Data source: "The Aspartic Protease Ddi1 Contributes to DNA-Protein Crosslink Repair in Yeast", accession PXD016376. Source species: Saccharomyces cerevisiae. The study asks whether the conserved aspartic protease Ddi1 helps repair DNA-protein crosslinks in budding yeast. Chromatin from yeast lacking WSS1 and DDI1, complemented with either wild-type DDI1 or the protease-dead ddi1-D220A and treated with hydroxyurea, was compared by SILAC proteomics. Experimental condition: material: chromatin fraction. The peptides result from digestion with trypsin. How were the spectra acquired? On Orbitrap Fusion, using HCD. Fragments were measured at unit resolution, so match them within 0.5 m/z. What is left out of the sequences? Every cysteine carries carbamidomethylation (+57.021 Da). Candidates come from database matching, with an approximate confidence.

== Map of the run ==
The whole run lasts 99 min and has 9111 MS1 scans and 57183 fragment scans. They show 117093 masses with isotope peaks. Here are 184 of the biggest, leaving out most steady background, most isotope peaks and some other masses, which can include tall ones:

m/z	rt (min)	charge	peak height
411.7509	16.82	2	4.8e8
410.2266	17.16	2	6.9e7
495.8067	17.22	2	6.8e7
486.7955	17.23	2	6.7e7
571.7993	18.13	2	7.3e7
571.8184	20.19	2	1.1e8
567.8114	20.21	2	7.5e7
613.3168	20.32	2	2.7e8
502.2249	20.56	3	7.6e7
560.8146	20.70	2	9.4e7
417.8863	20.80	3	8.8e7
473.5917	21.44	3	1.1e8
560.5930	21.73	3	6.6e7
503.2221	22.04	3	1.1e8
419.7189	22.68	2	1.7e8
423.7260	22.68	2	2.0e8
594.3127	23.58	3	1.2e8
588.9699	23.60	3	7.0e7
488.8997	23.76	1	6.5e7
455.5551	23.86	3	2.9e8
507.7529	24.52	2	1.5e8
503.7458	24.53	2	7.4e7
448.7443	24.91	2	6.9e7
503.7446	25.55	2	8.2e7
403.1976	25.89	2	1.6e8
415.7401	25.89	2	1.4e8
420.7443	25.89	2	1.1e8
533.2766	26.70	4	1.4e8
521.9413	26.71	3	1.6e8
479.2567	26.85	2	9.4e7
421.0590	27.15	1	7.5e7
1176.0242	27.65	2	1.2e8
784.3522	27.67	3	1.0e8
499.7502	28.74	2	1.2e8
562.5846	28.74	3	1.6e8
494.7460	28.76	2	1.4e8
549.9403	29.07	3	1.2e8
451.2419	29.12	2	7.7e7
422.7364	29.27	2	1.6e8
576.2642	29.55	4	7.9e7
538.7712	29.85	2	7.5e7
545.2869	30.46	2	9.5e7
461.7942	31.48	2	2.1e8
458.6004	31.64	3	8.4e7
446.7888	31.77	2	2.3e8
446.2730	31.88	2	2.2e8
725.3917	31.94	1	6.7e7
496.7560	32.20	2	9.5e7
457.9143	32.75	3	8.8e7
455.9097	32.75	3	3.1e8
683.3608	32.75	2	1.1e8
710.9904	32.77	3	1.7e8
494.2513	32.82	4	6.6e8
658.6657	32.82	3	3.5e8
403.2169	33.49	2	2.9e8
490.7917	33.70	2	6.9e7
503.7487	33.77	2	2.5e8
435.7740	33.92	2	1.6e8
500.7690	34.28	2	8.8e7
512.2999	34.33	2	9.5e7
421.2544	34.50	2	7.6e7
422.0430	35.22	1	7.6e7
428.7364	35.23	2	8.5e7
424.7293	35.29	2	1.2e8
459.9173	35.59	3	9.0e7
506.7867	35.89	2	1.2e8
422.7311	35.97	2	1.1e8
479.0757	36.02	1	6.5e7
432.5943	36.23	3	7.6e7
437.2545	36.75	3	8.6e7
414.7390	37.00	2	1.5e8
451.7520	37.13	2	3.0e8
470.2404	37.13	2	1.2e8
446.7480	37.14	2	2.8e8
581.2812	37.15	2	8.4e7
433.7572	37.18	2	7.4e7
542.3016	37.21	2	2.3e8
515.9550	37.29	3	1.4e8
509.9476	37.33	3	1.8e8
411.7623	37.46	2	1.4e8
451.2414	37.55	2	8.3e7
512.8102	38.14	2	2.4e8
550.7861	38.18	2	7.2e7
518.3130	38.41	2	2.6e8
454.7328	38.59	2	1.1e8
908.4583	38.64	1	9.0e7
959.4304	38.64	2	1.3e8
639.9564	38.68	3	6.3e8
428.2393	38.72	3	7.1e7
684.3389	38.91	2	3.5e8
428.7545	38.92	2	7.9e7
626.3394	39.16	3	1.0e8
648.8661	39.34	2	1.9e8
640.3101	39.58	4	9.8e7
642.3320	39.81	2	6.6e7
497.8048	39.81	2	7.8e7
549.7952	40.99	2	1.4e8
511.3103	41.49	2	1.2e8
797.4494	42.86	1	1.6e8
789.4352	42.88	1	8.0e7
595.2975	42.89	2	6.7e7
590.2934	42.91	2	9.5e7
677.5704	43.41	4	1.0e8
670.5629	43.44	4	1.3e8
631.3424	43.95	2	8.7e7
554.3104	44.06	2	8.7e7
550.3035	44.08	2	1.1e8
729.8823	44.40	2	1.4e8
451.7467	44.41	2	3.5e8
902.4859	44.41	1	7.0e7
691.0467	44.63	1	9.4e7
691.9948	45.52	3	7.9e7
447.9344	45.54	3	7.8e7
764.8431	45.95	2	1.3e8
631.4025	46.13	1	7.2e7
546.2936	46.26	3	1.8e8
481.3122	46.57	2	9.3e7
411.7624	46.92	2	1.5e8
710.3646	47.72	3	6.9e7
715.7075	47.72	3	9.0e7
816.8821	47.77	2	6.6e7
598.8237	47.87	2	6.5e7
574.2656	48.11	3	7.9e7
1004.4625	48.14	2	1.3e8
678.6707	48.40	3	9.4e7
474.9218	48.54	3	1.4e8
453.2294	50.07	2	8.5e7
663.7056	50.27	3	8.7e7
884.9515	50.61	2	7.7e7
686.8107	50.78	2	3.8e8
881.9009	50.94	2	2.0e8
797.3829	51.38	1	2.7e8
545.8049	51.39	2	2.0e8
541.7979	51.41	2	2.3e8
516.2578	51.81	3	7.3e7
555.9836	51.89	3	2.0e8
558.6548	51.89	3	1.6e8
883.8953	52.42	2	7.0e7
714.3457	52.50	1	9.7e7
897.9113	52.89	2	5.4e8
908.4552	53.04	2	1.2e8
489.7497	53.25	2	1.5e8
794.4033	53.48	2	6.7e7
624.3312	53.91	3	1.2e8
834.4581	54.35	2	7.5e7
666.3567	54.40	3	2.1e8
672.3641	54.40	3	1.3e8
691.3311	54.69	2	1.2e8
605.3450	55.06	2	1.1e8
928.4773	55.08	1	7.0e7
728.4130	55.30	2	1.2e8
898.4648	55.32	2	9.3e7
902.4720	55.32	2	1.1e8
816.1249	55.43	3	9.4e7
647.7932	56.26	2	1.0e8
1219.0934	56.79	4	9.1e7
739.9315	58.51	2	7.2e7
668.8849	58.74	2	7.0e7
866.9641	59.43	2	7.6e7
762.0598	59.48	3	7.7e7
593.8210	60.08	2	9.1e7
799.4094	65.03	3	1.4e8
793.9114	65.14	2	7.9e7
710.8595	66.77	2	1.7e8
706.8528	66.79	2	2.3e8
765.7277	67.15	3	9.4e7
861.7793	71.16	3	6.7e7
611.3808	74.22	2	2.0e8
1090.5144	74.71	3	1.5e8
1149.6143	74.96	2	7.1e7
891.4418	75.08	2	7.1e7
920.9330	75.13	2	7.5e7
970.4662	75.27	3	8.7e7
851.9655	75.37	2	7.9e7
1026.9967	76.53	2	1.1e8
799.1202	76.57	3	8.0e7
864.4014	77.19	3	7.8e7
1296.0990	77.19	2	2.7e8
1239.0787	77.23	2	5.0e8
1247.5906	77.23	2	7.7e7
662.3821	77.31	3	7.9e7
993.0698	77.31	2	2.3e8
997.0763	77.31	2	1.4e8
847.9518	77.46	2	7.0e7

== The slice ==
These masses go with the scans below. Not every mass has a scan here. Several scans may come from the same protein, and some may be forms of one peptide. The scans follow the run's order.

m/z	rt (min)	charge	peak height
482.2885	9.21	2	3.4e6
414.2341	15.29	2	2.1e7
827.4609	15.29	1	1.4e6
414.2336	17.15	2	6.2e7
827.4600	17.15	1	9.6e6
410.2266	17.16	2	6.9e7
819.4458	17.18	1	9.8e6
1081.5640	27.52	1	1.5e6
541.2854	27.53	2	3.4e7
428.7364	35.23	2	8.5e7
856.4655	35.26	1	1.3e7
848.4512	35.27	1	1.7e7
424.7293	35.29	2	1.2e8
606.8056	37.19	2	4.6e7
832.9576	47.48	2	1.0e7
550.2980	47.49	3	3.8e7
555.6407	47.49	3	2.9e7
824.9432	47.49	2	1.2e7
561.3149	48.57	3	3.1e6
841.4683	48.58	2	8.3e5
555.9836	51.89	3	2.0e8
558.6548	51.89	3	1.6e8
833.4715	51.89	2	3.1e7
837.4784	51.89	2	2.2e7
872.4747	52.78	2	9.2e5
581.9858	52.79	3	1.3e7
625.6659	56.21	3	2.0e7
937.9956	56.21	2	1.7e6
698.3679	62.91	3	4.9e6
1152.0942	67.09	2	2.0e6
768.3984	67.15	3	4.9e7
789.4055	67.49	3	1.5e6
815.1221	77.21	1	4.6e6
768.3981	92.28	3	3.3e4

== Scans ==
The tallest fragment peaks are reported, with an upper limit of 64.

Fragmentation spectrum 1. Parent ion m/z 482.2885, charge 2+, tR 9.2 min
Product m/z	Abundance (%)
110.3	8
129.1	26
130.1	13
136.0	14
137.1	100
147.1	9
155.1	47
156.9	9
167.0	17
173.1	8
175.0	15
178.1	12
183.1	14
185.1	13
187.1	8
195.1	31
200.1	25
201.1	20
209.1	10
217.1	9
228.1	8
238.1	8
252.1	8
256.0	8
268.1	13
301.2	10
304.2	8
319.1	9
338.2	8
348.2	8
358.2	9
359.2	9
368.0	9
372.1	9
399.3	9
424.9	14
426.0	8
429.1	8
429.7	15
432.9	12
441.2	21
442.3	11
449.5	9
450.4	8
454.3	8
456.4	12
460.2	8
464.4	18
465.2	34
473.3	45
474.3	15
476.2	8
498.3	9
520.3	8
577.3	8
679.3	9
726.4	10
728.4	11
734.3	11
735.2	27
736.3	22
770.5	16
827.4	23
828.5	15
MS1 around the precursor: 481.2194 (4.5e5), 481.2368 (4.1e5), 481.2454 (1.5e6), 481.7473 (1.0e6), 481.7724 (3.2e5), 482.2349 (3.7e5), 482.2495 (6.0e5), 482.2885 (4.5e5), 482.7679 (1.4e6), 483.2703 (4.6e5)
Peak annotations: 155.1 y1, 268.1 y2, 498.3 y4, 726.4 y6, 827.4 y7, 238.1 b2, 137.1 y1-H2O, 319.1 b3-H2O, 577.3 b5-H2O, 679.3 b6-NH3, 473.3 p-H2O²⁺, 828.5 y7 isotope
Assignment: K[Label:13C(6)15N(2)]TVEETIK[Label:13C(6)15N(2)]
Conf.: 99%
Lower-ranked matches: none
Protein: 3-isopropylmalate dehydrogenase (LEU2, P04173)

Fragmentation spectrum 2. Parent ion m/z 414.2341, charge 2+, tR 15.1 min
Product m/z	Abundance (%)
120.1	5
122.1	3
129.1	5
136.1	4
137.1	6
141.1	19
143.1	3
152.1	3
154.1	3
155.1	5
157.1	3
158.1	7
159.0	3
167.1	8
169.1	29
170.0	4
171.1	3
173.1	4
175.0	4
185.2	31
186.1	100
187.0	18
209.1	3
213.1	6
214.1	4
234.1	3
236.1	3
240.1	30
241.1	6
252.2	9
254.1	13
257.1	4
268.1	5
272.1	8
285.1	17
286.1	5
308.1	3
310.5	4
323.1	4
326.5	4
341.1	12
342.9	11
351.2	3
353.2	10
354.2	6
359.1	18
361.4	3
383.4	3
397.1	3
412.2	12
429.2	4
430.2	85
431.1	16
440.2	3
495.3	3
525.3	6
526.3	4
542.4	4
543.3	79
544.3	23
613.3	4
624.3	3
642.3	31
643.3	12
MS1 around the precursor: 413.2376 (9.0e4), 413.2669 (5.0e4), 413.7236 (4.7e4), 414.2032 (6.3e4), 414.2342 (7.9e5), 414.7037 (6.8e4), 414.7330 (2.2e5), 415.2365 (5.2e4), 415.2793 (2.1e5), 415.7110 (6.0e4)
Peak annotations: 185.2 y1, 272.1 y2, 359.1 y3, 430.2 y4, 543.3 y5, 642.3 y6, 186.1 b2, 285.1 b3, 643.3 b7, 167.1 y1-H2O, 254.1 y2-H2O, 341.1 y3-H2O, 412.2 y4-H2O, 525.3 y5-H2O, 169.1 b2-NH3, 268.1 b3-NH3, 158.1 a2, 257.1 a3, 431.1 y4 isotope, 544.3 y5 isotope
Assignment: ANVLASSR[Label:13C(6)15N(4)]
Conf.: 99%
Lower-ranked matches: none
Protein: 3-isopropylmalate dehydrogenase (LEU2, P04173)

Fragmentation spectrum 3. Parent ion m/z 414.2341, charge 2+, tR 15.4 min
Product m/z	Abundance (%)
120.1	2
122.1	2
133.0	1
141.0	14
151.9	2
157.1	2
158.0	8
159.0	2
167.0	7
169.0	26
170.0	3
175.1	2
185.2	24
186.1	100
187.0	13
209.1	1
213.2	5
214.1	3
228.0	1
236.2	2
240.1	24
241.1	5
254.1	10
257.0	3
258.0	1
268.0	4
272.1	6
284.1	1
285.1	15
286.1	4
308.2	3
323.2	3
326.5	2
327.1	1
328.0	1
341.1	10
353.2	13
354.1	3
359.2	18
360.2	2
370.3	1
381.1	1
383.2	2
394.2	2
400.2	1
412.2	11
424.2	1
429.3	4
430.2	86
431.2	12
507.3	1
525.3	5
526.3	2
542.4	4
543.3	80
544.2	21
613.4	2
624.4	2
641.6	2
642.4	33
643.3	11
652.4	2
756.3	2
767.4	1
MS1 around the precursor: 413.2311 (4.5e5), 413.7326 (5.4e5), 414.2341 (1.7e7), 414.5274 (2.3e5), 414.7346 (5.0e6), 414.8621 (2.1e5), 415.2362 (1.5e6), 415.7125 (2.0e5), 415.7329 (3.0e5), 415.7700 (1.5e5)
The same precursor as scan 2 and at about the same time. Recurring here: that scan's b3, b7, y1, y2, y3, y4, y5 and y6.
Peak annotations: 185.2 y1, 272.1 y2, 359.2 y3, 430.2 y4, 543.3 y5, 642.4 y6, 186.1 b2, 285.1 b3, 643.3 b7, 254.1 y2-H2O, 341.1 y3-H2O, 412.2 y4-H2O, 525.3 y5-H2O, 169.0 b2-NH3, 268.0 b3-NH3, 158.0 a2, 360.2 y3 isotope, 431.2 y4 isotope, 544.2 y5 isotope
Assignment: ANVLASSR[Label:13C(6)15N(4)]
Conf.: 99%
Lower-ranked matches: none
Protein: 3-isopropylmalate dehydrogenase (LEU2, P04173)

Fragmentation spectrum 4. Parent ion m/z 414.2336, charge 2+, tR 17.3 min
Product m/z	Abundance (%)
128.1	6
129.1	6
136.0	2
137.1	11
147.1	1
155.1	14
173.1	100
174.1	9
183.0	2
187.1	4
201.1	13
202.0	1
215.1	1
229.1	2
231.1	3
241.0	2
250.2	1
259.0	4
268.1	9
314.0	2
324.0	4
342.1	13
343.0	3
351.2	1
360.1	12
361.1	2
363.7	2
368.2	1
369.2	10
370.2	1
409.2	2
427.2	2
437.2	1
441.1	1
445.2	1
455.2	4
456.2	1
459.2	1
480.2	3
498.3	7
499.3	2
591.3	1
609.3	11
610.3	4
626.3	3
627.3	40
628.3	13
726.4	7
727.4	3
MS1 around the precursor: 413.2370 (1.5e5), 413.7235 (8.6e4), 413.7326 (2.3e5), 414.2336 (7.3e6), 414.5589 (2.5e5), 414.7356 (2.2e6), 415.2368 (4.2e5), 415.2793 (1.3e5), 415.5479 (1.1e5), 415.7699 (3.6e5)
Compared with scan 1, the neutral mass is about 136.11 Da lighter. The peaks in common include that scan's y1, y2, y4 and y6.
Peak annotations: 155.1 y1, 268.1 y2, 369.2 y3, 498.3 y4, 627.3 y5, 726.4 y6, 201.1 b2, 137.1 y1-H2O, 480.2 y4-H2O, 609.3 y5-H2O, 173.1 a2, 370.2 y3 isotope, 499.3 y4 isotope, 628.3 y5 isotope, 727.4 y6 isotope
Assignment: TVEETIK[Label:13C(6)15N(2)]
Conf.: 99%
Lower-ranked matches: none
Protein: 3-isopropylmalate dehydrogenase (LEU2, P04173)

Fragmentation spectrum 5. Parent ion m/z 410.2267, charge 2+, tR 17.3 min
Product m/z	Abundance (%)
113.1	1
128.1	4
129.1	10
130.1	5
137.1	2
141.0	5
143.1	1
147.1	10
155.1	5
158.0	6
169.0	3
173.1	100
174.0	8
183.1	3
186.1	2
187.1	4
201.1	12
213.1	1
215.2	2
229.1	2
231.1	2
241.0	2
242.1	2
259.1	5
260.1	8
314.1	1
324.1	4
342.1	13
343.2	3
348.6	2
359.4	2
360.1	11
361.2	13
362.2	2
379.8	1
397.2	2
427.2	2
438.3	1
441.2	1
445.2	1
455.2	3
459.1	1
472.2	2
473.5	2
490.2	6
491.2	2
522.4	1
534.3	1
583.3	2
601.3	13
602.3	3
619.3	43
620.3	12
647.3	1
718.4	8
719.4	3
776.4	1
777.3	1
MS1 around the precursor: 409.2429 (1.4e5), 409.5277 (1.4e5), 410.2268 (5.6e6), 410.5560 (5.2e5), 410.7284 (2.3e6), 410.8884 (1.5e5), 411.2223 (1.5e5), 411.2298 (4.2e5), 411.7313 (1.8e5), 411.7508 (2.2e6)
Relative to scan 4, this peptide measures about 8.01 Da lighter. The peaks in common include that scan's b2. Moved by the same mass: that scan's y1 to 147.1, y2 to 260.1, y3 to 361.2, y4 to 490.2, y5 to 619.3.
Peak annotations: 147.1 y1, 260.1 y2, 361.2 y3, 490.2 y4, 619.3 y5, 718.4 y6, 360.1 y6²⁺, 201.1 b2, 129.1 y1-H2O, 472.2 y4-H2O, 601.3 y5-H2O, 183.1 b2-H2O, 173.1 a2, 362.2 y3 isotope, 491.2 y4 isotope, 620.3 y5 isotope, 719.4 y6 isotope
Assignment: TVEETIK
Conf.: 99%
Lower-ranked matches: none
Protein: 3-isopropylmalate dehydrogenase (LEU2, P04173)

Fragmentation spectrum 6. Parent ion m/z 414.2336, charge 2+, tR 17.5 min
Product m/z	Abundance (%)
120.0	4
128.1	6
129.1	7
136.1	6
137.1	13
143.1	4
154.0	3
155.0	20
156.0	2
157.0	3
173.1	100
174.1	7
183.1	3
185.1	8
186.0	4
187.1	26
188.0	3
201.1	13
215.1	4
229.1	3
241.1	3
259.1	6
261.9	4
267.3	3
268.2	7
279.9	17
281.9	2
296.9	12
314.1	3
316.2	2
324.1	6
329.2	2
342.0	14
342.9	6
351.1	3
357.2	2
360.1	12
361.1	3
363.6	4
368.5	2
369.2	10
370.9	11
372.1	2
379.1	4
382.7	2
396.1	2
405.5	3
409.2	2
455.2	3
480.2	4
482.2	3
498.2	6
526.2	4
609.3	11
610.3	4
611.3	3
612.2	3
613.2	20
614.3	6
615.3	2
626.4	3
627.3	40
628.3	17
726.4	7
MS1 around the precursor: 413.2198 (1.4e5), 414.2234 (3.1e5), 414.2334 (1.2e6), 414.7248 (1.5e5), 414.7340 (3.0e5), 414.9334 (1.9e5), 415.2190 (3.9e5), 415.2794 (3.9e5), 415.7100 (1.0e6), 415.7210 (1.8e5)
Same precursor as scan 4 and at about the same time. Shared peaks include scan 4's b2, y1, y2, y3, y4, y5 and y6.
Peak annotations: 155.0 y1, 268.2 y2, 369.2 y3, 498.2 y4, 627.3 y5, 726.4 y6, 201.1 b2, 137.1 y1-H2O, 609.3 y5-H2O, 183.1 b2-H2O, 173.1 a2, 628.3 y5 isotope
Assignment: TVEETIK[Label:13C(6)15N(2)]
Conf.: 99%
Lower-ranked matches: none
Protein: 3-isopropylmalate dehydrogenase (LEU2, P04173)

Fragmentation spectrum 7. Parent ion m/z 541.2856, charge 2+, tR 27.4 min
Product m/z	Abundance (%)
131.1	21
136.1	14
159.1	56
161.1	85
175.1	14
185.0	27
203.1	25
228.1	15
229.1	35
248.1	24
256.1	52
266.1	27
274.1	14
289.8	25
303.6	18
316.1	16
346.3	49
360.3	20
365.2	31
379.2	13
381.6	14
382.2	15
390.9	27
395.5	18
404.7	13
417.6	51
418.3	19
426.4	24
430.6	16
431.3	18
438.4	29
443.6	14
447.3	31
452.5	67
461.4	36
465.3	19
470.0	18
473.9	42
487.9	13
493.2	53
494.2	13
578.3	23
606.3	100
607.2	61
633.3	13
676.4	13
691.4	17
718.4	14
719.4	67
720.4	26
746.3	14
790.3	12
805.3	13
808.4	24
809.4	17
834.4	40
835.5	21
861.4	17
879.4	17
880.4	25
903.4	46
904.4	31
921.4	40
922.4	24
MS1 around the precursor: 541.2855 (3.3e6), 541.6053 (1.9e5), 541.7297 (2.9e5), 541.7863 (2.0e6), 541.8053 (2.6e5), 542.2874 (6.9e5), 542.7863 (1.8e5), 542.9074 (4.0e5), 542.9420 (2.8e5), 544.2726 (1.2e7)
Peak annotations: 161.1 y2, 248.1 y3, 228.1 b2, 365.2 b3, 493.2 b4, 606.3 b5, 719.4 b6, 834.4 b7, 921.4 b8, 461.4 b8²⁺, 903.4 b8-H2O, 578.3 a5, 691.4 a6, 494.2 b4 isotope, 720.4 b6 isotope, 835.5 b7 isotope, 904.4 b8-H2O isotope, 922.4 b8 isotope
Assignment: VQHQLIDSAA
Conf.: 99%
Lower-ranked matches: none
Protein: 3-isopropylmalate dehydrogenase (LEU2, P04173)

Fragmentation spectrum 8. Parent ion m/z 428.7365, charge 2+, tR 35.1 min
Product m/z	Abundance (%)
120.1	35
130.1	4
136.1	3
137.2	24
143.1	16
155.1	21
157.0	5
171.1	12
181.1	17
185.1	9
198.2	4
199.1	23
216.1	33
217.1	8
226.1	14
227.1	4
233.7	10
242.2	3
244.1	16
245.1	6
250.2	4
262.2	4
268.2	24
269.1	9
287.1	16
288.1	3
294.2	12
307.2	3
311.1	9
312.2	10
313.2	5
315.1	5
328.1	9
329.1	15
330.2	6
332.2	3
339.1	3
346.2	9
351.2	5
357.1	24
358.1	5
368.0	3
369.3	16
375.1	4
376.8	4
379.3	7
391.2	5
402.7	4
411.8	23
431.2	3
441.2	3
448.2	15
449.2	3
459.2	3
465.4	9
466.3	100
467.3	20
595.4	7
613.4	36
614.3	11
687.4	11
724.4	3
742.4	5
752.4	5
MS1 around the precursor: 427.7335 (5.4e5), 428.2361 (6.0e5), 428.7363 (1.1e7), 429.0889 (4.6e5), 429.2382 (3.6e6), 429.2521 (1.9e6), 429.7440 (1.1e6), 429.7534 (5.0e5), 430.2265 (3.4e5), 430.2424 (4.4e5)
Peak annotations: 155.1 y1, 268.2 y2, 369.3 y3, 466.3 y4, 233.7 y4²⁺, 613.4 y5, 307.2 y5²⁺, 742.4 y6, 244.1 b2, 391.2 b3, 137.2 y1-H2O, 250.2 y2-H2O, 351.2 y3-H2O, 595.4 y5-H2O, 724.4 y6-H2O, 226.1 b2-H2O, 216.1 a2, 120.1 Imm-F, 467.3 y4 isotope, 614.3 y5 isotope
Assignment: NEFPTLK[Label:13C(6)15N(2)]
Conf.: 99%
Lower-ranked matches: none
Protein: 3-isopropylmalate dehydrogenase (LEU2, P04173)

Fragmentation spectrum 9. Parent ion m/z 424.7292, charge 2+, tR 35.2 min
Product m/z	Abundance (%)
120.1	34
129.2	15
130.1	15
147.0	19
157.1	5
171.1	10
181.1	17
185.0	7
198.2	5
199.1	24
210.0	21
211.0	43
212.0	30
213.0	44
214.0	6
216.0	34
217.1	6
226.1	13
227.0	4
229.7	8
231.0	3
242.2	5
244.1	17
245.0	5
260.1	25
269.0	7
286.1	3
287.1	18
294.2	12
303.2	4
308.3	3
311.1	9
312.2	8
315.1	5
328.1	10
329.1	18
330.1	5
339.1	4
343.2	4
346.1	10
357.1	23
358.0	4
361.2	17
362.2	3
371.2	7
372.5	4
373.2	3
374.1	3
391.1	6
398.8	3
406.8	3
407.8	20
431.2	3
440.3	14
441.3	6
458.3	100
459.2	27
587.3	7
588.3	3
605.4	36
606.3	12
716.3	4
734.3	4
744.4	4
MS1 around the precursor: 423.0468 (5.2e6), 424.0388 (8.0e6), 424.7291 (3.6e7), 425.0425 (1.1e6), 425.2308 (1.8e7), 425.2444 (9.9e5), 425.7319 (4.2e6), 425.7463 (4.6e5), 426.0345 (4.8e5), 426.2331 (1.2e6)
Against scan 8, the neutral mass is about 8.01 Da lighter. The peaks in common include scan 8's b2 and b3. Moved by the same mass, divided by the ion's charge: scan 8's y1 to 147.0, y2 to 260.1, y3 to 361.2, y4 to 458.3, y4²⁺ to 229.7.
Peak annotations: 147.0 y1, 260.1 y2, 361.2 y3, 458.3 y4, 229.7 y4²⁺, 605.4 y5, 303.2 y5²⁺, 734.3 y6, 244.1 b2, 391.1 b3, 129.2 y1-H2O, 130.1 y1-NH3, 242.2 y2-H2O, 343.2 y3-H2O, 440.3 y4-H2O, 587.3 y5-H2O, 716.3 y6-H2O, 226.1 b2-H2O, 373.2 b3-H2O, 374.1 b3-NH3, 216.0 a2, 120.1 Imm-F, 362.2 y3 isotope, 459.2 y4 isotope, 606.3 y5 isotope
Assignment: NEFPTLK
Conf.: 99%
Lower-ranked matches: none
Protein: 3-isopropylmalate dehydrogenase (LEU2, P04173)

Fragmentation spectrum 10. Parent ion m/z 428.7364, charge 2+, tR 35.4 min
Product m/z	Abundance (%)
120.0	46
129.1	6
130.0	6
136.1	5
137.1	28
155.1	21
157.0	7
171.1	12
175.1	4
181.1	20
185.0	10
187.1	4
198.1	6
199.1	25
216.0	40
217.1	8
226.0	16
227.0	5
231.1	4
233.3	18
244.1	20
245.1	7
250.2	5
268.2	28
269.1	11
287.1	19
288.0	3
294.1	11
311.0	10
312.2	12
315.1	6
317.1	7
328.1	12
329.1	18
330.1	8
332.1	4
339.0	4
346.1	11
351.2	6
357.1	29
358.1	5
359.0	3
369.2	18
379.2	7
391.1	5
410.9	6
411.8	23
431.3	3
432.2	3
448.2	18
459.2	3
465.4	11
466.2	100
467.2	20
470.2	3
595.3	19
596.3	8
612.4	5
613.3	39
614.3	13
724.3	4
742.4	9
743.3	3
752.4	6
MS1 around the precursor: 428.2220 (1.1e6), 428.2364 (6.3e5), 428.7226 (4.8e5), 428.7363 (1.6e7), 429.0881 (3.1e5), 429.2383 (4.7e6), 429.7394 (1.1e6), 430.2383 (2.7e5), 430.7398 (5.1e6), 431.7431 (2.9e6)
Same precursor as scan 8 and at about the same time. Shared peaks include scan 8's b2, b3, y1, y2, y3, y4, y5 and y6.
Peak annotations: 155.1 y1, 268.2 y2, 369.2 y3, 466.2 y4, 613.3 y5, 742.4 y6, 244.1 b2, 391.1 b3, 137.1 y1-H2O, 250.2 y2-H2O, 351.2 y3-H2O, 448.2 y4-H2O, 724.3 y6-H2O, 226.0 b2-H2O, 470.2 b4-H2O, 216.0 a2, 120.0 Imm-F, 467.2 y4 isotope, 614.3 y5 isotope, 743.3 y6 isotope
Assignment: NEFPTLK[Label:13C(6)15N(2)]
Conf.: 99%
Lower-ranked matches: none
Protein: 3-isopropylmalate dehydrogenase (LEU2, P04173)

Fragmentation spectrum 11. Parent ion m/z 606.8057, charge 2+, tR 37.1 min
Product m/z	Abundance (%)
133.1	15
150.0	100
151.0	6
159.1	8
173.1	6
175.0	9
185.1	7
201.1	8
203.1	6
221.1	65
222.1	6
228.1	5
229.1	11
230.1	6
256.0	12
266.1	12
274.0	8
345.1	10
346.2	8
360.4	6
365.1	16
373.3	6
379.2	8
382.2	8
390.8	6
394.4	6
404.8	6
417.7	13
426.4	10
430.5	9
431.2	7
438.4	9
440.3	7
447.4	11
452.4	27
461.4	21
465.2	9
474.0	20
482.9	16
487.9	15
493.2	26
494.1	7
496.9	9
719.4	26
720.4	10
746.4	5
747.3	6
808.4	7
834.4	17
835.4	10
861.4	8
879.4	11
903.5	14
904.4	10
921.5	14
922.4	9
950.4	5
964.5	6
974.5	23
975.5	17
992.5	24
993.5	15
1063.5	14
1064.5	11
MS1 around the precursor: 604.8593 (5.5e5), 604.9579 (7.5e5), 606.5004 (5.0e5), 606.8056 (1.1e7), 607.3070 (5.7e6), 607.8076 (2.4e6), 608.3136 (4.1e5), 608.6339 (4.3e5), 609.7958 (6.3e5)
Relative to scan 7, the neutral mass is about 131.04 Da heavier. Recurring here: that scan's b2, b3, b4, b6, b7, b8 and b8²⁺. Shifted by that mass: scan 7's y3 to 379.2 (y4 here).
Peak annotations: 150.0 y1, 221.1 y2, 379.2 y4, 228.1 b2, 365.1 b3, 493.2 b4, 719.4 b6, 834.4 b7, 417.7 b7²⁺, 921.5 b8, 461.4 b8²⁺, 992.5 b9, 496.9 b9²⁺, 1063.5 b10, 203.1 y2-H2O, 274.0 y3-H2O, 903.5 b8-H2O, 974.5 b9-H2O, 465.2 a4, 964.5 a9, 835.4 b7 isotope, 922.4 b8 isotope, 993.5 b9 isotope, 1064.5 b10 isotope
Assignment: VQHQLIDSAAM
Conf.: 99%
Lower-ranked matches: none
Protein: 3-isopropylmalate dehydrogenase (LEU2, P04173)

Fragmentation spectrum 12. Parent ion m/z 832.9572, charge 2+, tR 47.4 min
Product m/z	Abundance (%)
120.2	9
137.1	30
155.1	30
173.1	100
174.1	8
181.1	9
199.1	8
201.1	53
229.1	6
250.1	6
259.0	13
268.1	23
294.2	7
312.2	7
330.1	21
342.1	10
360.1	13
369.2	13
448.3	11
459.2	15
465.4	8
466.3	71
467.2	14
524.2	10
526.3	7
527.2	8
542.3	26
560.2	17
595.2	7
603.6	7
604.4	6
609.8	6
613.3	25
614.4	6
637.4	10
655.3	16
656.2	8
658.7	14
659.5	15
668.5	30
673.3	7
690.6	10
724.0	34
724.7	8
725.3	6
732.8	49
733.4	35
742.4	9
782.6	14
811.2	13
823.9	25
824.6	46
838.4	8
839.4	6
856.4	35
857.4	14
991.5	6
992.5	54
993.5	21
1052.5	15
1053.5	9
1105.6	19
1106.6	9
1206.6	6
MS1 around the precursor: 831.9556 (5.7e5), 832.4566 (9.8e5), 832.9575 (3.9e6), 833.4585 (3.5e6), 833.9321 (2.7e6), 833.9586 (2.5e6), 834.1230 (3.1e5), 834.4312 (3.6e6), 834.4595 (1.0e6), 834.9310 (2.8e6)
Relative to scan 8, the neutral mass is about 808.44 Da heavier. The peaks in common include that scan's y1, y2, y3, y4, y5 and y6. Shifted by that mass: scan 8's b2 to 1052.5 (b9 here).
Peak annotations: 155.1 y1, 268.1 y2, 369.2 y3, 466.3 y4, 613.3 y5, 742.4 y6, 856.4 y7, 992.5 y8, 1105.6 y9, 1206.6 y10, 668.5 y11²⁺, 732.8 y12²⁺, 782.6 y13²⁺, 201.1 b2, 330.1 b3, 459.2 b4, 560.2 b5, 673.3 b6, 1052.5 b9, 137.1 y1-H2O, 250.1 y2-H2O, 448.3 y4-H2O, 725.3 y6-NH3, 838.4 y7-H2O, 659.5 y11-H2O²⁺, 724.0 y12-H2O²⁺, 312.2 b3-H2O, 542.3 b5-H2O, 655.3 b6-H2O, 173.1 a2, 823.9 p-H2O²⁺, 120.2 Imm-F, 467.2 y4 isotope, 614.4 y5 isotope, 857.4 y7 isotope, 993.5 y8 isotope, 1053.5 b9 isotope, 1106.6 y9 isotope
Assignment: TVEETIK[Label:13C(6)15N(2)]NEFPTLK[Label:13C(6)15N(2)]
Conf.: 99%
Lower-ranked matches: none
Protein: 3-isopropylmalate dehydrogenase (LEU2, P04173)

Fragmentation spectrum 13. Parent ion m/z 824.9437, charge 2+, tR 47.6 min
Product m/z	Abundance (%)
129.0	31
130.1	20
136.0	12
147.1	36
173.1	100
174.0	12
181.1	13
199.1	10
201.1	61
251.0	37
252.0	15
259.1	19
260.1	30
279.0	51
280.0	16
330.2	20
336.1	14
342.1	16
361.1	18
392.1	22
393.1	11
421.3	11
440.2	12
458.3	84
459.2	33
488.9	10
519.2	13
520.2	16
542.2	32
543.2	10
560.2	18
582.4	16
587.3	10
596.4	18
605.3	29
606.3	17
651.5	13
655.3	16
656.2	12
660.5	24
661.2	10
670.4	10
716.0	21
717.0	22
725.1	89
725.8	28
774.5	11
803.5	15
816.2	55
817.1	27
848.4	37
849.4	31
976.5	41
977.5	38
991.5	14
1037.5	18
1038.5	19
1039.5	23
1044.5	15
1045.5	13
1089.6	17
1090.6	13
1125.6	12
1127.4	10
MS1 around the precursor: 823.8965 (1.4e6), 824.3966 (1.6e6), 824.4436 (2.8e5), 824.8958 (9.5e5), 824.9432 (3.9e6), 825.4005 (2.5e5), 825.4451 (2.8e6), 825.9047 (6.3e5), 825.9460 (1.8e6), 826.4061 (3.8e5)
Relative to scan 12, the neutral mass is about 16.03 Da lighter. Shared peaks include scan 12's b2, b3 and b5. Moved by the same mass, divided by the ion's charge: scan 12's y8 to 976.5, y9 to 1089.6, y11²⁺ to 660.5, y12²⁺ to 725.1, y13²⁺ to 774.5.
Peak annotations: 147.1 y1, 260.1 y2, 361.1 y3, 458.3 y4, 605.3 y5, 848.4 y7, 976.5 y8, 488.9 y8²⁺, 1089.6 y9, 660.5 y11²⁺, 725.1 y12²⁺, 774.5 y13²⁺, 201.1 b2, 330.2 b3, 560.2 b5, 1044.5 b9, 129.0 y1-H2O, 440.2 y4-H2O, 542.2 b5-H2O, 655.3 b6-H2O, 173.1 a2, 816.2 p-H2O²⁺, 543.2 b5-H2O isotope, 1090.6 y9 isotope
Assignment: TVEETIKNEFPTLK
Conf.: 99%
Lower-ranked matches: none
Protein: 3-isopropylmalate dehydrogenase (LEU2, P04173)

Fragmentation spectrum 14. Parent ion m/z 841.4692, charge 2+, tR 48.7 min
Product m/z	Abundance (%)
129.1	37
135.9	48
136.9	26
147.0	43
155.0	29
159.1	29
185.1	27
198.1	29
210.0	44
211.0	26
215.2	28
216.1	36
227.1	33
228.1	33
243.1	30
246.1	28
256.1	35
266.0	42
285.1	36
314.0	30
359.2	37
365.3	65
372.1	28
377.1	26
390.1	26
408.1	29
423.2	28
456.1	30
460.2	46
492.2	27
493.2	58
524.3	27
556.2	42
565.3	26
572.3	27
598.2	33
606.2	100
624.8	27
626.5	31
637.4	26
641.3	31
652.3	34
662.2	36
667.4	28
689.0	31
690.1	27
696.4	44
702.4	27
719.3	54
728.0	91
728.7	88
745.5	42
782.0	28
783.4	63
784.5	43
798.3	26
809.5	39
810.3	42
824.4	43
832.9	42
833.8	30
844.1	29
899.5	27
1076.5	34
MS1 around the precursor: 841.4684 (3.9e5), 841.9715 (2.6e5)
Compared with scan 11, the neutral mass is about 469.33 Da heavier. The peaks in common include scan 11's b2, b3, b4 and b6.
Peak annotations: 147.0 y1, 246.1 y2, 359.2 y3, 1076.5 y10, 728.0 y13²⁺, 228.1 b2, 365.3 b3, 493.2 b4, 606.2 b5, 719.3 b6, 129.1 y1-H2O, 702.4 b6-NH3
Assignment: VQHQLIDSAAM[Oxidation]ILVK
Conf.: 99%
Lower-ranked matches: none
Protein: 3-isopropylmalate dehydrogenase (LEU2, P04173)

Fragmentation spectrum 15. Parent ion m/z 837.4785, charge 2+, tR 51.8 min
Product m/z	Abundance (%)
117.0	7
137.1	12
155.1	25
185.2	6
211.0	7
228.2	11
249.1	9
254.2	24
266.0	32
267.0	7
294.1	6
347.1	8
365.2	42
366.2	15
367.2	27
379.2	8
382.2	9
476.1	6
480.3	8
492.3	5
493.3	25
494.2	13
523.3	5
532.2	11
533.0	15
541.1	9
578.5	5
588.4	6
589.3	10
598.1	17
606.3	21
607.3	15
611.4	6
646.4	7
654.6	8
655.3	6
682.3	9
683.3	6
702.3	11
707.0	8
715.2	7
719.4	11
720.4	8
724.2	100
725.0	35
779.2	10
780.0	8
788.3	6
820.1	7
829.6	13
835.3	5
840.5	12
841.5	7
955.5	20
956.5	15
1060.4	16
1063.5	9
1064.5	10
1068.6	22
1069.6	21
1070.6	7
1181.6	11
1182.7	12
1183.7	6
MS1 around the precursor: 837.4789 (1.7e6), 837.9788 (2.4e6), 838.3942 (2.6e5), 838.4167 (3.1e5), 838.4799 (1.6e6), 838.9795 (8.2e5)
Relative to scan 14, this peptide measures about 7.98 Da lighter. The peaks in common include scan 14's b2, b3, b4, b5 and b6. Shifted by that mass, divided by the ion's charge: scan 14's y10 to 1068.6, y13²⁺ to 724.2.
Peak annotations: 155.1 y1, 254.2 y2, 367.2 y3, 480.3 y4, 611.4 y5, 682.3 y6, 840.5 y8, 955.5 y9, 1068.6 y10, 1181.6 y11, 724.2 y13²⁺, 228.2 b2, 365.2 b3, 493.3 b4, 606.3 b5, 719.4 b6, 1063.5 b10, 532.2 b10²⁺, 137.1 y1-H2O, 646.4 y12-H2O²⁺, 211.0 b2-NH3, 347.1 b3-H2O, 476.1 b4-NH3, 588.4 b5-H2O, 589.3 b5-NH3, 366.2 b3 isotope, 841.5 y8 isotope, 956.5 y9 isotope
Assignment: VQHQLIDSAAMILVK[Label:13C(6)15N(2)]
Conf.: 99%
Lower-ranked matches: none
Protein: 3-isopropylmalate dehydrogenase (LEU2, P04173)

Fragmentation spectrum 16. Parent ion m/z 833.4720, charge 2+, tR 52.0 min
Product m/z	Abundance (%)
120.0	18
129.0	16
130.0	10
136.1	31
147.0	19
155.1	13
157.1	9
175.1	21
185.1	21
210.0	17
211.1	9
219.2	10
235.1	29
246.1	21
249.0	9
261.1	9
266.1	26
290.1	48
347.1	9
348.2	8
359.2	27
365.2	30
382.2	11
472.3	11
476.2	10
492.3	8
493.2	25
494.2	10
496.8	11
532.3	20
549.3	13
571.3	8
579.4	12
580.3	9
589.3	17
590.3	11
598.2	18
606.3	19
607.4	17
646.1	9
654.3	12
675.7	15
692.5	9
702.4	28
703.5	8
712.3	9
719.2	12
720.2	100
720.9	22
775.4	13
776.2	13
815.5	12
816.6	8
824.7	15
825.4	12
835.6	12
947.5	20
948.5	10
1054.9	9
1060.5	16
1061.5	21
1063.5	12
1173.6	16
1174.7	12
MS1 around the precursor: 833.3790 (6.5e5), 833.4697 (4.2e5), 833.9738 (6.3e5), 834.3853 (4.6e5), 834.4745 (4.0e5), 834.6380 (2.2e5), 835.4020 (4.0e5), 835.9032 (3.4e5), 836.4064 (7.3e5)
Against scan 15, the neutral mass is about 8.01 Da lighter. The peaks in common include scan 15's b3, b4, b5, b6 and b10. Shifted by that mass: scan 15's y1 to 147.0, y2 to 246.1, y3 to 359.2, y4 to 472.3, y9 to 947.5.
Peak annotations: 147.0 y1, 246.1 y2, 359.2 y3, 472.3 y4, 947.5 y9, 1060.5 y10, 1173.6 y11, 720.2 y13²⁺, 365.2 b3, 493.2 b4, 606.3 b5, 719.2 b6, 1063.5 b10, 129.0 y1-H2O, 210.0 b2-H2O, 347.1 b3-H2O, 476.2 b4-NH3, 589.3 b5-NH3, 702.4 b6-NH3, 494.2 b4 isotope, 703.5 b6-NH3 isotope, 948.5 y9 isotope, 1174.7 y11 isotope
Assignment: VQHQLIDSAAMILVK
Conf.: 99%
Lower-ranked matches: none
Protein: 3-isopropylmalate dehydrogenase (LEU2, P04173)

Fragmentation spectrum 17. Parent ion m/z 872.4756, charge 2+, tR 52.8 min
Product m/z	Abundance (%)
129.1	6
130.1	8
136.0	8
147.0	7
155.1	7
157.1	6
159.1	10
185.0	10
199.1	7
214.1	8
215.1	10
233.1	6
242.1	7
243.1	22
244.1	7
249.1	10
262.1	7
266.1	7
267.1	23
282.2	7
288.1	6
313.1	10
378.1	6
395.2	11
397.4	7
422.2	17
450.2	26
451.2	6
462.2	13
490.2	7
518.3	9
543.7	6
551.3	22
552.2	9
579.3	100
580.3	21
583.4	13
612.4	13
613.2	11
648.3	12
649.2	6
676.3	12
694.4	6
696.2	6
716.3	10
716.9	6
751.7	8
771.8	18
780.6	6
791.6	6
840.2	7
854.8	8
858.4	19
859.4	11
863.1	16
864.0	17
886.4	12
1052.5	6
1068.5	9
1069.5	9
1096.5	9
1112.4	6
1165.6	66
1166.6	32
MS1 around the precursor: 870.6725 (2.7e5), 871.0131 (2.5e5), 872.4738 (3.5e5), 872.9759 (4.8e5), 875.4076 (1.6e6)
Peak annotations: 147.0 y1, 262.1 y2, 462.2 y4, 648.3 y5, 858.4 y7, 1068.5 y9, 1165.6 y10, 583.4 y10²⁺, 716.3 y12²⁺, 185.0 b2, 313.1 b3, 450.2 b4, 579.3 b5, 676.3 b6, 886.4 b8, 1096.5 b10, 129.1 y1-H2O, 130.1 y1-NH3, 157.1 a2, 422.2 a4, 551.3 a5, 159.1 Imm-W, 451.2 b4 isotope, 580.3 b5 isotope, 649.2 y5 isotope, 859.4 y7 isotope, 1166.6 y10 isotope
Assignment: ALQHEPPLPIWSLDK
Conf.: 99%
Lower-ranked matches: none
Protein: 3-isopropylmalate dehydrogenase (LEU2, P04173)

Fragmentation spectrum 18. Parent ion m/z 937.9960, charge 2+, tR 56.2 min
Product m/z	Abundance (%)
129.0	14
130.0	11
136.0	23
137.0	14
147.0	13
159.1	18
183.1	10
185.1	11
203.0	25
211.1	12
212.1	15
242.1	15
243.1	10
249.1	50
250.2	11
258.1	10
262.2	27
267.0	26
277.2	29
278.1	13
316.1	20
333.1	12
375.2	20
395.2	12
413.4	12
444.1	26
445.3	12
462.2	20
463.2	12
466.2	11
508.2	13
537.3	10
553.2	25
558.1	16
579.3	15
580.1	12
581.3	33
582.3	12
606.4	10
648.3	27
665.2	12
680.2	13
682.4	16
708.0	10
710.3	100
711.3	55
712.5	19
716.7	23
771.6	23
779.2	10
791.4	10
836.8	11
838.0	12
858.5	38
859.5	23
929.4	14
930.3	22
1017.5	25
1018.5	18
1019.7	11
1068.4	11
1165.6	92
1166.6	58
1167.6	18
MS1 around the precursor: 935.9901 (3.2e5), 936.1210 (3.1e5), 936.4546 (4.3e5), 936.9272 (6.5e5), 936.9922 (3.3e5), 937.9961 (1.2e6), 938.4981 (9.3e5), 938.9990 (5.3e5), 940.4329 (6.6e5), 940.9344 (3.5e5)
Relative to scan 17, the neutral mass is about 131.04 Da heavier. Shared peaks include scan 17's y1, y2, y4, y5, y7 and y10. Shifted by that mass: scan 17's b2 to 316.1 (b3 here), b3 to 444.1 (b4 here), b4 to 581.3 (b5 here), b5 to 710.3 (b6 here), b8 to 1017.5 (b9 here).
Peak annotations: 147.0 y1, 262.2 y2, 375.2 y3, 462.2 y4, 648.3 y5, 858.5 y7, 1165.6 y10, 203.0 b2, 316.1 b3, 444.1 b4, 581.3 b5, 710.3 b6, 1017.5 b9, 129.0 y1-H2O, 185.1 b2-H2O, 553.2 a5, 682.4 a6, 159.1 Imm-W, 582.3 b5 isotope, 711.3 b6 isotope, 859.5 y7 isotope, 1018.5 b9 isotope, 1166.6 y10 isotope
Assignment: MALQHEPPLPIWSLDK
Conf.: 99%
Lower-ranked matches: none
Protein: 3-isopropylmalate dehydrogenase (LEU2, P04173)

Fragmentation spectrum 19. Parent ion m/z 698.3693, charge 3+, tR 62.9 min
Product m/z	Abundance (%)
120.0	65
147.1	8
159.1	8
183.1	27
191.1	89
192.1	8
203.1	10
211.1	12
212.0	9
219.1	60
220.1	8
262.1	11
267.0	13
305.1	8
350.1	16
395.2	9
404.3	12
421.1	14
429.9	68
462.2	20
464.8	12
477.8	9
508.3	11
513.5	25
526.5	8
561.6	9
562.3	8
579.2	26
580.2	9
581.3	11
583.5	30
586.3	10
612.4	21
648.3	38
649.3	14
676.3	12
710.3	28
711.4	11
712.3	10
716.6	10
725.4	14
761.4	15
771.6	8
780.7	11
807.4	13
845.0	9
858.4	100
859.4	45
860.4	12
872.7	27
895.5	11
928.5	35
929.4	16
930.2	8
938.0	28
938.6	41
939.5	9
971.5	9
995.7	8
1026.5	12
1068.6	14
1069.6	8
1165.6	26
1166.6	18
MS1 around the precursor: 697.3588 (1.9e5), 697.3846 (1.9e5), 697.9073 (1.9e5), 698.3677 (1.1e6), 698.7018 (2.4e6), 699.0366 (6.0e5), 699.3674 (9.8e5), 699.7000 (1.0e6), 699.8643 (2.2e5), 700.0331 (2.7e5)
Relative to scan 18, this peptide measures about 218.11 Da heavier. Recurring here: that scan's y1, y2, y4, y5, y7 and y10. Moved by the same mass: that scan's b2 to 421.1 (b4 here), b6 to 928.5 (b8 here).
Peak annotations: 147.1 y1, 262.1 y2, 462.2 y4, 648.3 y5, 761.4 y6, 858.4 y7, 429.9 y7²⁺, 971.5 y8, 1068.6 y9, 1165.6 y10, 583.5 y10²⁺, 716.6 y12²⁺, 780.7 y13²⁺, 872.7 y15²⁺, 938.0 y16²⁺, 219.1 b2, 350.1 b3, 421.1 b4, 928.5 b8, 464.8 b8²⁺, 513.5 b9²⁺, 526.5 y9-NH3²⁺, 771.6 y13-H2O²⁺, 807.4 b14-H2O²⁺, 191.1 a2, 120.0 Imm-F, 159.1 Imm-W, 649.3 y5 isotope, 859.4 y7 isotope, 929.4 b8 isotope, 1069.6 y9 isotope, 1166.6 y10 isotope
Assignment: AFMALQHEPPLPIWSLDK
Conf.: 99%
Lower-ranked matches: none
Protein: 3-isopropylmalate dehydrogenase (LEU2, P04173)

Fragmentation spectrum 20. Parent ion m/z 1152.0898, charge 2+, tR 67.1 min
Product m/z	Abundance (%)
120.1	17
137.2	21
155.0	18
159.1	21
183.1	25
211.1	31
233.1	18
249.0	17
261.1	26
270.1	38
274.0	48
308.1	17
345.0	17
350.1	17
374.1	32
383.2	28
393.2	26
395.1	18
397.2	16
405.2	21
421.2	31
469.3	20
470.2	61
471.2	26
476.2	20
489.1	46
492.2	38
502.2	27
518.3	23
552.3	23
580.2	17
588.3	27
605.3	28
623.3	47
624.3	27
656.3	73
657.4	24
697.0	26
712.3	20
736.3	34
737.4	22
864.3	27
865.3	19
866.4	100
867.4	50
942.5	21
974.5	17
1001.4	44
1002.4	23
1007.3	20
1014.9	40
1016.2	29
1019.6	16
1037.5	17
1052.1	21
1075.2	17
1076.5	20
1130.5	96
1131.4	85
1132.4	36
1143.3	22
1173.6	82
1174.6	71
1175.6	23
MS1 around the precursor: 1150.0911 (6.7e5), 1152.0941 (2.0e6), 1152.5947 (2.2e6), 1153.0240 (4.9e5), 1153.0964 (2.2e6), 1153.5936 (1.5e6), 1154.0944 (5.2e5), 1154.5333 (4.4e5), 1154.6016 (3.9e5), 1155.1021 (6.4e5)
Peak annotations: 155.0 y1, 270.1 y2, 383.2 y3, 470.2 y4, 656.3 y5, 866.4 y7, 1076.5 y9, 1173.6 y10, 274.0 b3, 421.2 b4, 552.3 b5, 623.3 b6, 736.3 b7, 864.3 b8, 1001.4 b9, 1130.5 b10, 1075.2 b19²⁺, 137.2 y1-H2O, 605.3 b6-H2O, 393.2 a4, 1143.3 p-H2O²⁺, 120.1 Imm-F, 159.1 Imm-W, 471.2 y4 isotope, 657.4 y5 isotope, 865.3 b8 isotope, 867.4 y7 isotope, 1002.4 b9 isotope, 1131.4 b10 isotope, 1174.6 y10 isotope
Assignment: MAAFMALQHEPPLPIWSLDK[Label:13C(6)15N(2)]
Conf.: 99%
Lower-ranked matches: none
Protein: 3-isopropylmalate dehydrogenase (LEU2, P04173)

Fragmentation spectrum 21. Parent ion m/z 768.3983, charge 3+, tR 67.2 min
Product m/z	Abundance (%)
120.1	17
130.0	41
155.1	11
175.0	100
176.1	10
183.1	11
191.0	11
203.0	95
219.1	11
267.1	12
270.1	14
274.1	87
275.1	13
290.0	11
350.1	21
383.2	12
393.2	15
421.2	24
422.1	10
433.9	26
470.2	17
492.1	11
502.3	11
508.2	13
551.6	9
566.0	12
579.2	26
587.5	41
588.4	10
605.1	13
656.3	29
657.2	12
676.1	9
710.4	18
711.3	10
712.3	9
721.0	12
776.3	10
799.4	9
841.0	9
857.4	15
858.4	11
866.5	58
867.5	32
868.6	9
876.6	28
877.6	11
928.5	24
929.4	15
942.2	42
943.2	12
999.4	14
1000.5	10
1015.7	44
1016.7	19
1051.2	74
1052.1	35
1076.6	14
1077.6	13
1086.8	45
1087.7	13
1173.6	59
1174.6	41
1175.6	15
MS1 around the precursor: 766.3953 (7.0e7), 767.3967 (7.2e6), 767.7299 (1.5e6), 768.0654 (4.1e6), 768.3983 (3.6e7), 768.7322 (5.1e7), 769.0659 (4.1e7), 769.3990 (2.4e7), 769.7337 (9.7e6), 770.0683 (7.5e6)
Same neutral mass as scan 20, in a different charge state and at about the same time. Recurring here: scan 20's y1, y2, y3, y4, y5, y7, y9 and y10.
Peak annotations: 155.1 y1, 270.1 y2, 383.2 y3, 470.2 y4, 656.3 y5, 866.5 y7, 433.9 y7²⁺, 1076.6 y9, 1173.6 y10, 587.5 y10²⁺, 841.0 y14²⁺, 876.6 y15²⁺, 942.2 y16²⁺, 1015.7 y17²⁺, 1051.2 y18²⁺, 1086.8 y19²⁺, 203.0 b2, 274.1 b3, 421.2 b4, 566.0 b10²⁺, 710.4 b13-H2O²⁺, 175.0 a2, 393.2 a4, 120.1 Imm-F, 422.1 b4 isotope, 657.2 y5 isotope, 867.5 y7 isotope, 1174.6 y10 isotope
Assignment: MAAFMALQHEPPLPIWSLDK[Label:13C(6)15N(2)]
Conf.: 99%
Lower-ranked matches: none
Protein: 3-isopropylmalate dehydrogenase (LEU2, P04173)

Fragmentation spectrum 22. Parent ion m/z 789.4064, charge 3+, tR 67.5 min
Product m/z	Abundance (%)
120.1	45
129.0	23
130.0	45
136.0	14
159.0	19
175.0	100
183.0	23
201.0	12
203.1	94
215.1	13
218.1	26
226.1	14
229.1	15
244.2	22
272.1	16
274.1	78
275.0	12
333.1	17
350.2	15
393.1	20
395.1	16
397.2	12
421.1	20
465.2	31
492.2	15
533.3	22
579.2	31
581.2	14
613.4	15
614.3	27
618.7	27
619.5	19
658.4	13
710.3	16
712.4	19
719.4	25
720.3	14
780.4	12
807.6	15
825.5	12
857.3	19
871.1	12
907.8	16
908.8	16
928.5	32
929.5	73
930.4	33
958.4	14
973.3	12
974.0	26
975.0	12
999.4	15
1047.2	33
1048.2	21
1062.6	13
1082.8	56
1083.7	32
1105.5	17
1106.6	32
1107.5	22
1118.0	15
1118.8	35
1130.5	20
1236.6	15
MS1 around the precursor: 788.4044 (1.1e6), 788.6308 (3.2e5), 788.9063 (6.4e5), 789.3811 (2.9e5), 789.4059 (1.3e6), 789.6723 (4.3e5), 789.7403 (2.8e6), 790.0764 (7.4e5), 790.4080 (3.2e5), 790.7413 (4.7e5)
Against scan 21, this peptide measures about 63.02 Da heavier. The peaks in common include that scan's b2, b3 and b4. Shifted by that mass: that scan's y1 to 218.1 (y2 here), y2 to 333.1 (y3 here), y4 to 533.3 (y5 here), y5 to 719.4 (y6 here), y7 to 929.5 (y8 here).
Peak annotations: 218.1 y2, 333.1 y3, 533.3 y5, 719.4 y6, 929.5 y8, 465.2 y8²⁺, 1236.6 y11, 618.7 y11²⁺, 907.8 y16²⁺, 974.0 y17²⁺, 1047.2 y18²⁺, 1082.8 y19²⁺, 1118.0 y20²⁺, 203.1 b2, 274.1 b3, 421.1 b4, 1130.5 b10, 614.3 b11²⁺, 710.3 b13-H2O²⁺, 175.0 a2, 393.1 a4, 120.1 Imm-F, 159.0 Imm-W, 720.3 y6 isotope, 930.4 y8 isotope
Assignment: MAAFMALQHEPPLPIWSLDKA
Conf.: 99%
Lower-ranked matches: none
Protein: 3-isopropylmalate dehydrogenase (LEU2, P04173)

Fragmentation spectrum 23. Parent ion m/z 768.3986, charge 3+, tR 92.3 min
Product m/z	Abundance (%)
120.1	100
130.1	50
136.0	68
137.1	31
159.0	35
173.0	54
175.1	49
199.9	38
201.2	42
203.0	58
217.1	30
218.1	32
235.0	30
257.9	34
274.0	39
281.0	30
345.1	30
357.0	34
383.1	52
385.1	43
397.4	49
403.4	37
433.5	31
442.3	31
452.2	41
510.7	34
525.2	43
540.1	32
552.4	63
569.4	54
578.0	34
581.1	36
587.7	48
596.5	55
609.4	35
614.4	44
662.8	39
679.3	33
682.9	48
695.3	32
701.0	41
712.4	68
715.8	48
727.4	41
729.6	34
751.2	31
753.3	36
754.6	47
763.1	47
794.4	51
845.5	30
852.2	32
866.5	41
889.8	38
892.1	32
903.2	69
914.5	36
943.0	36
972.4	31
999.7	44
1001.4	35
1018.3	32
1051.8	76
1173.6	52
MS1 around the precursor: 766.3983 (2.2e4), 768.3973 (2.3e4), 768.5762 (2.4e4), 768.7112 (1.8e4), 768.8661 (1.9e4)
The same precursor as scan 21, but 25 min later. The peaks in common include scan 21's b2, b3, y3, y7, y10 and y10²⁺.
Peak annotations: 383.1 y3, 866.5 y7, 1173.6 y10, 587.7 y10²⁺, 203.0 b2, 274.0 b3, 1001.4 b9, 614.4 b11²⁺, 662.8 b12²⁺, 175.1 a2, 120.1 Imm-F, 159.0 Imm-W
Assignment: MAAFMALQHEPPLPIWSLDK[Label:13C(6)15N(2)]
Conf.: 98%
Lower-ranked matches: none
Protein: 3-isopropylmalate dehydrogenase (LEU2, P04173)

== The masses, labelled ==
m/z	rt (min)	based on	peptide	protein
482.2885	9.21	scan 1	K[Label:13C(6)15N(2)]TVEETIK[Label:13C(6)15N(2)]	LEU2
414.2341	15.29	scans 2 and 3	ANVLASSR[Label:13C(6)15N(4)]	LEU2
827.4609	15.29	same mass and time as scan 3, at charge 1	ANVLASSR[Label:13C(6)15N(4)]	LEU2
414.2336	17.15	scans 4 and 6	TVEETIK[Label:13C(6)15N(2)]	LEU2
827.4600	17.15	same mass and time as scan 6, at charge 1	TVEETIK[Label:13C(6)15N(2)]	LEU2
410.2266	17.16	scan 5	TVEETIK	LEU2
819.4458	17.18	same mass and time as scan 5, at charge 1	TVEETIK	LEU2
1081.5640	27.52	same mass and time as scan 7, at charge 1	VQHQLIDSAA	LEU2
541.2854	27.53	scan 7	VQHQLIDSAA	LEU2
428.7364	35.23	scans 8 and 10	NEFPTLK[Label:13C(6)15N(2)]	LEU2
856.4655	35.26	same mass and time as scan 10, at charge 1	NEFPTLK[Label:13C(6)15N(2)]	LEU2
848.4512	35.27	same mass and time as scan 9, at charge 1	NEFPTLK	LEU2
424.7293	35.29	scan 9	NEFPTLK	LEU2
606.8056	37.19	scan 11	VQHQLIDSAAM	LEU2
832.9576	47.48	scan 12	TVEETIK[Label:13C(6)15N(2)]NEFPTLK[Label:13C(6)15N(2)]	LEU2
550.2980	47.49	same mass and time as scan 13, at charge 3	TVEETIKNEFPTLK	LEU2
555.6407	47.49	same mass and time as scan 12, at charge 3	TVEETIK[Label:13C(6)15N(2)]NEFPTLK[Label:13C(6)15N(2)]	LEU2
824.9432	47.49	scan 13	TVEETIKNEFPTLK	LEU2
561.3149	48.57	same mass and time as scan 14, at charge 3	VQHQLIDSAAM[Oxidation]ILVK	LEU2
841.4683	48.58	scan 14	VQHQLIDSAAM[Oxidation]ILVK	LEU2
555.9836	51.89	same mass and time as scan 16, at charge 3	VQHQLIDSAAMILVK	LEU2
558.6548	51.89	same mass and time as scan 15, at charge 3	VQHQLIDSAAMILVK[Label:13C(6)15N(2)]	LEU2
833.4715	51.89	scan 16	VQHQLIDSAAMILVK	LEU2
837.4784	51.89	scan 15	VQHQLIDSAAMILVK[Label:13C(6)15N(2)]	LEU2
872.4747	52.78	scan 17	ALQHEPPLPIWSLDK	LEU2
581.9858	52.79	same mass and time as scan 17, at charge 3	ALQHEPPLPIWSLDK	LEU2
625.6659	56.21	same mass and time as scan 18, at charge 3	MALQHEPPLPIWSLDK	LEU2
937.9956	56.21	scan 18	MALQHEPPLPIWSLDK	LEU2
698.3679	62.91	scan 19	AFMALQHEPPLPIWSLDK	LEU2
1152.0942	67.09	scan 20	MAAFMALQHEPPLPIWSLDK[Label:13C(6)15N(2)]	LEU2
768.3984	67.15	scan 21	MAAFMALQHEPPLPIWSLDK[Label:13C(6)15N(2)]	LEU2
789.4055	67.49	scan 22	MAAFMALQHEPPLPIWSLDKA	LEU2
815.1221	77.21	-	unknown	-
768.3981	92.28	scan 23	MAAFMALQHEPPLPIWSLDK[Label:13C(6)15N(2)]	LEU2

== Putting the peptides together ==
- Scans 1, 2, 3, 4, 5, 6, 7, 8, 9, 10, 11, 12, 13, 14, 15, 16, 17, 18, 19, 20, 21, 22 and 23: 13 peptides of 3-isopropylmalate dehydrogenase (LEU2, P04173). These scans cover residues 173-200 and 204-233 of its 364 residues.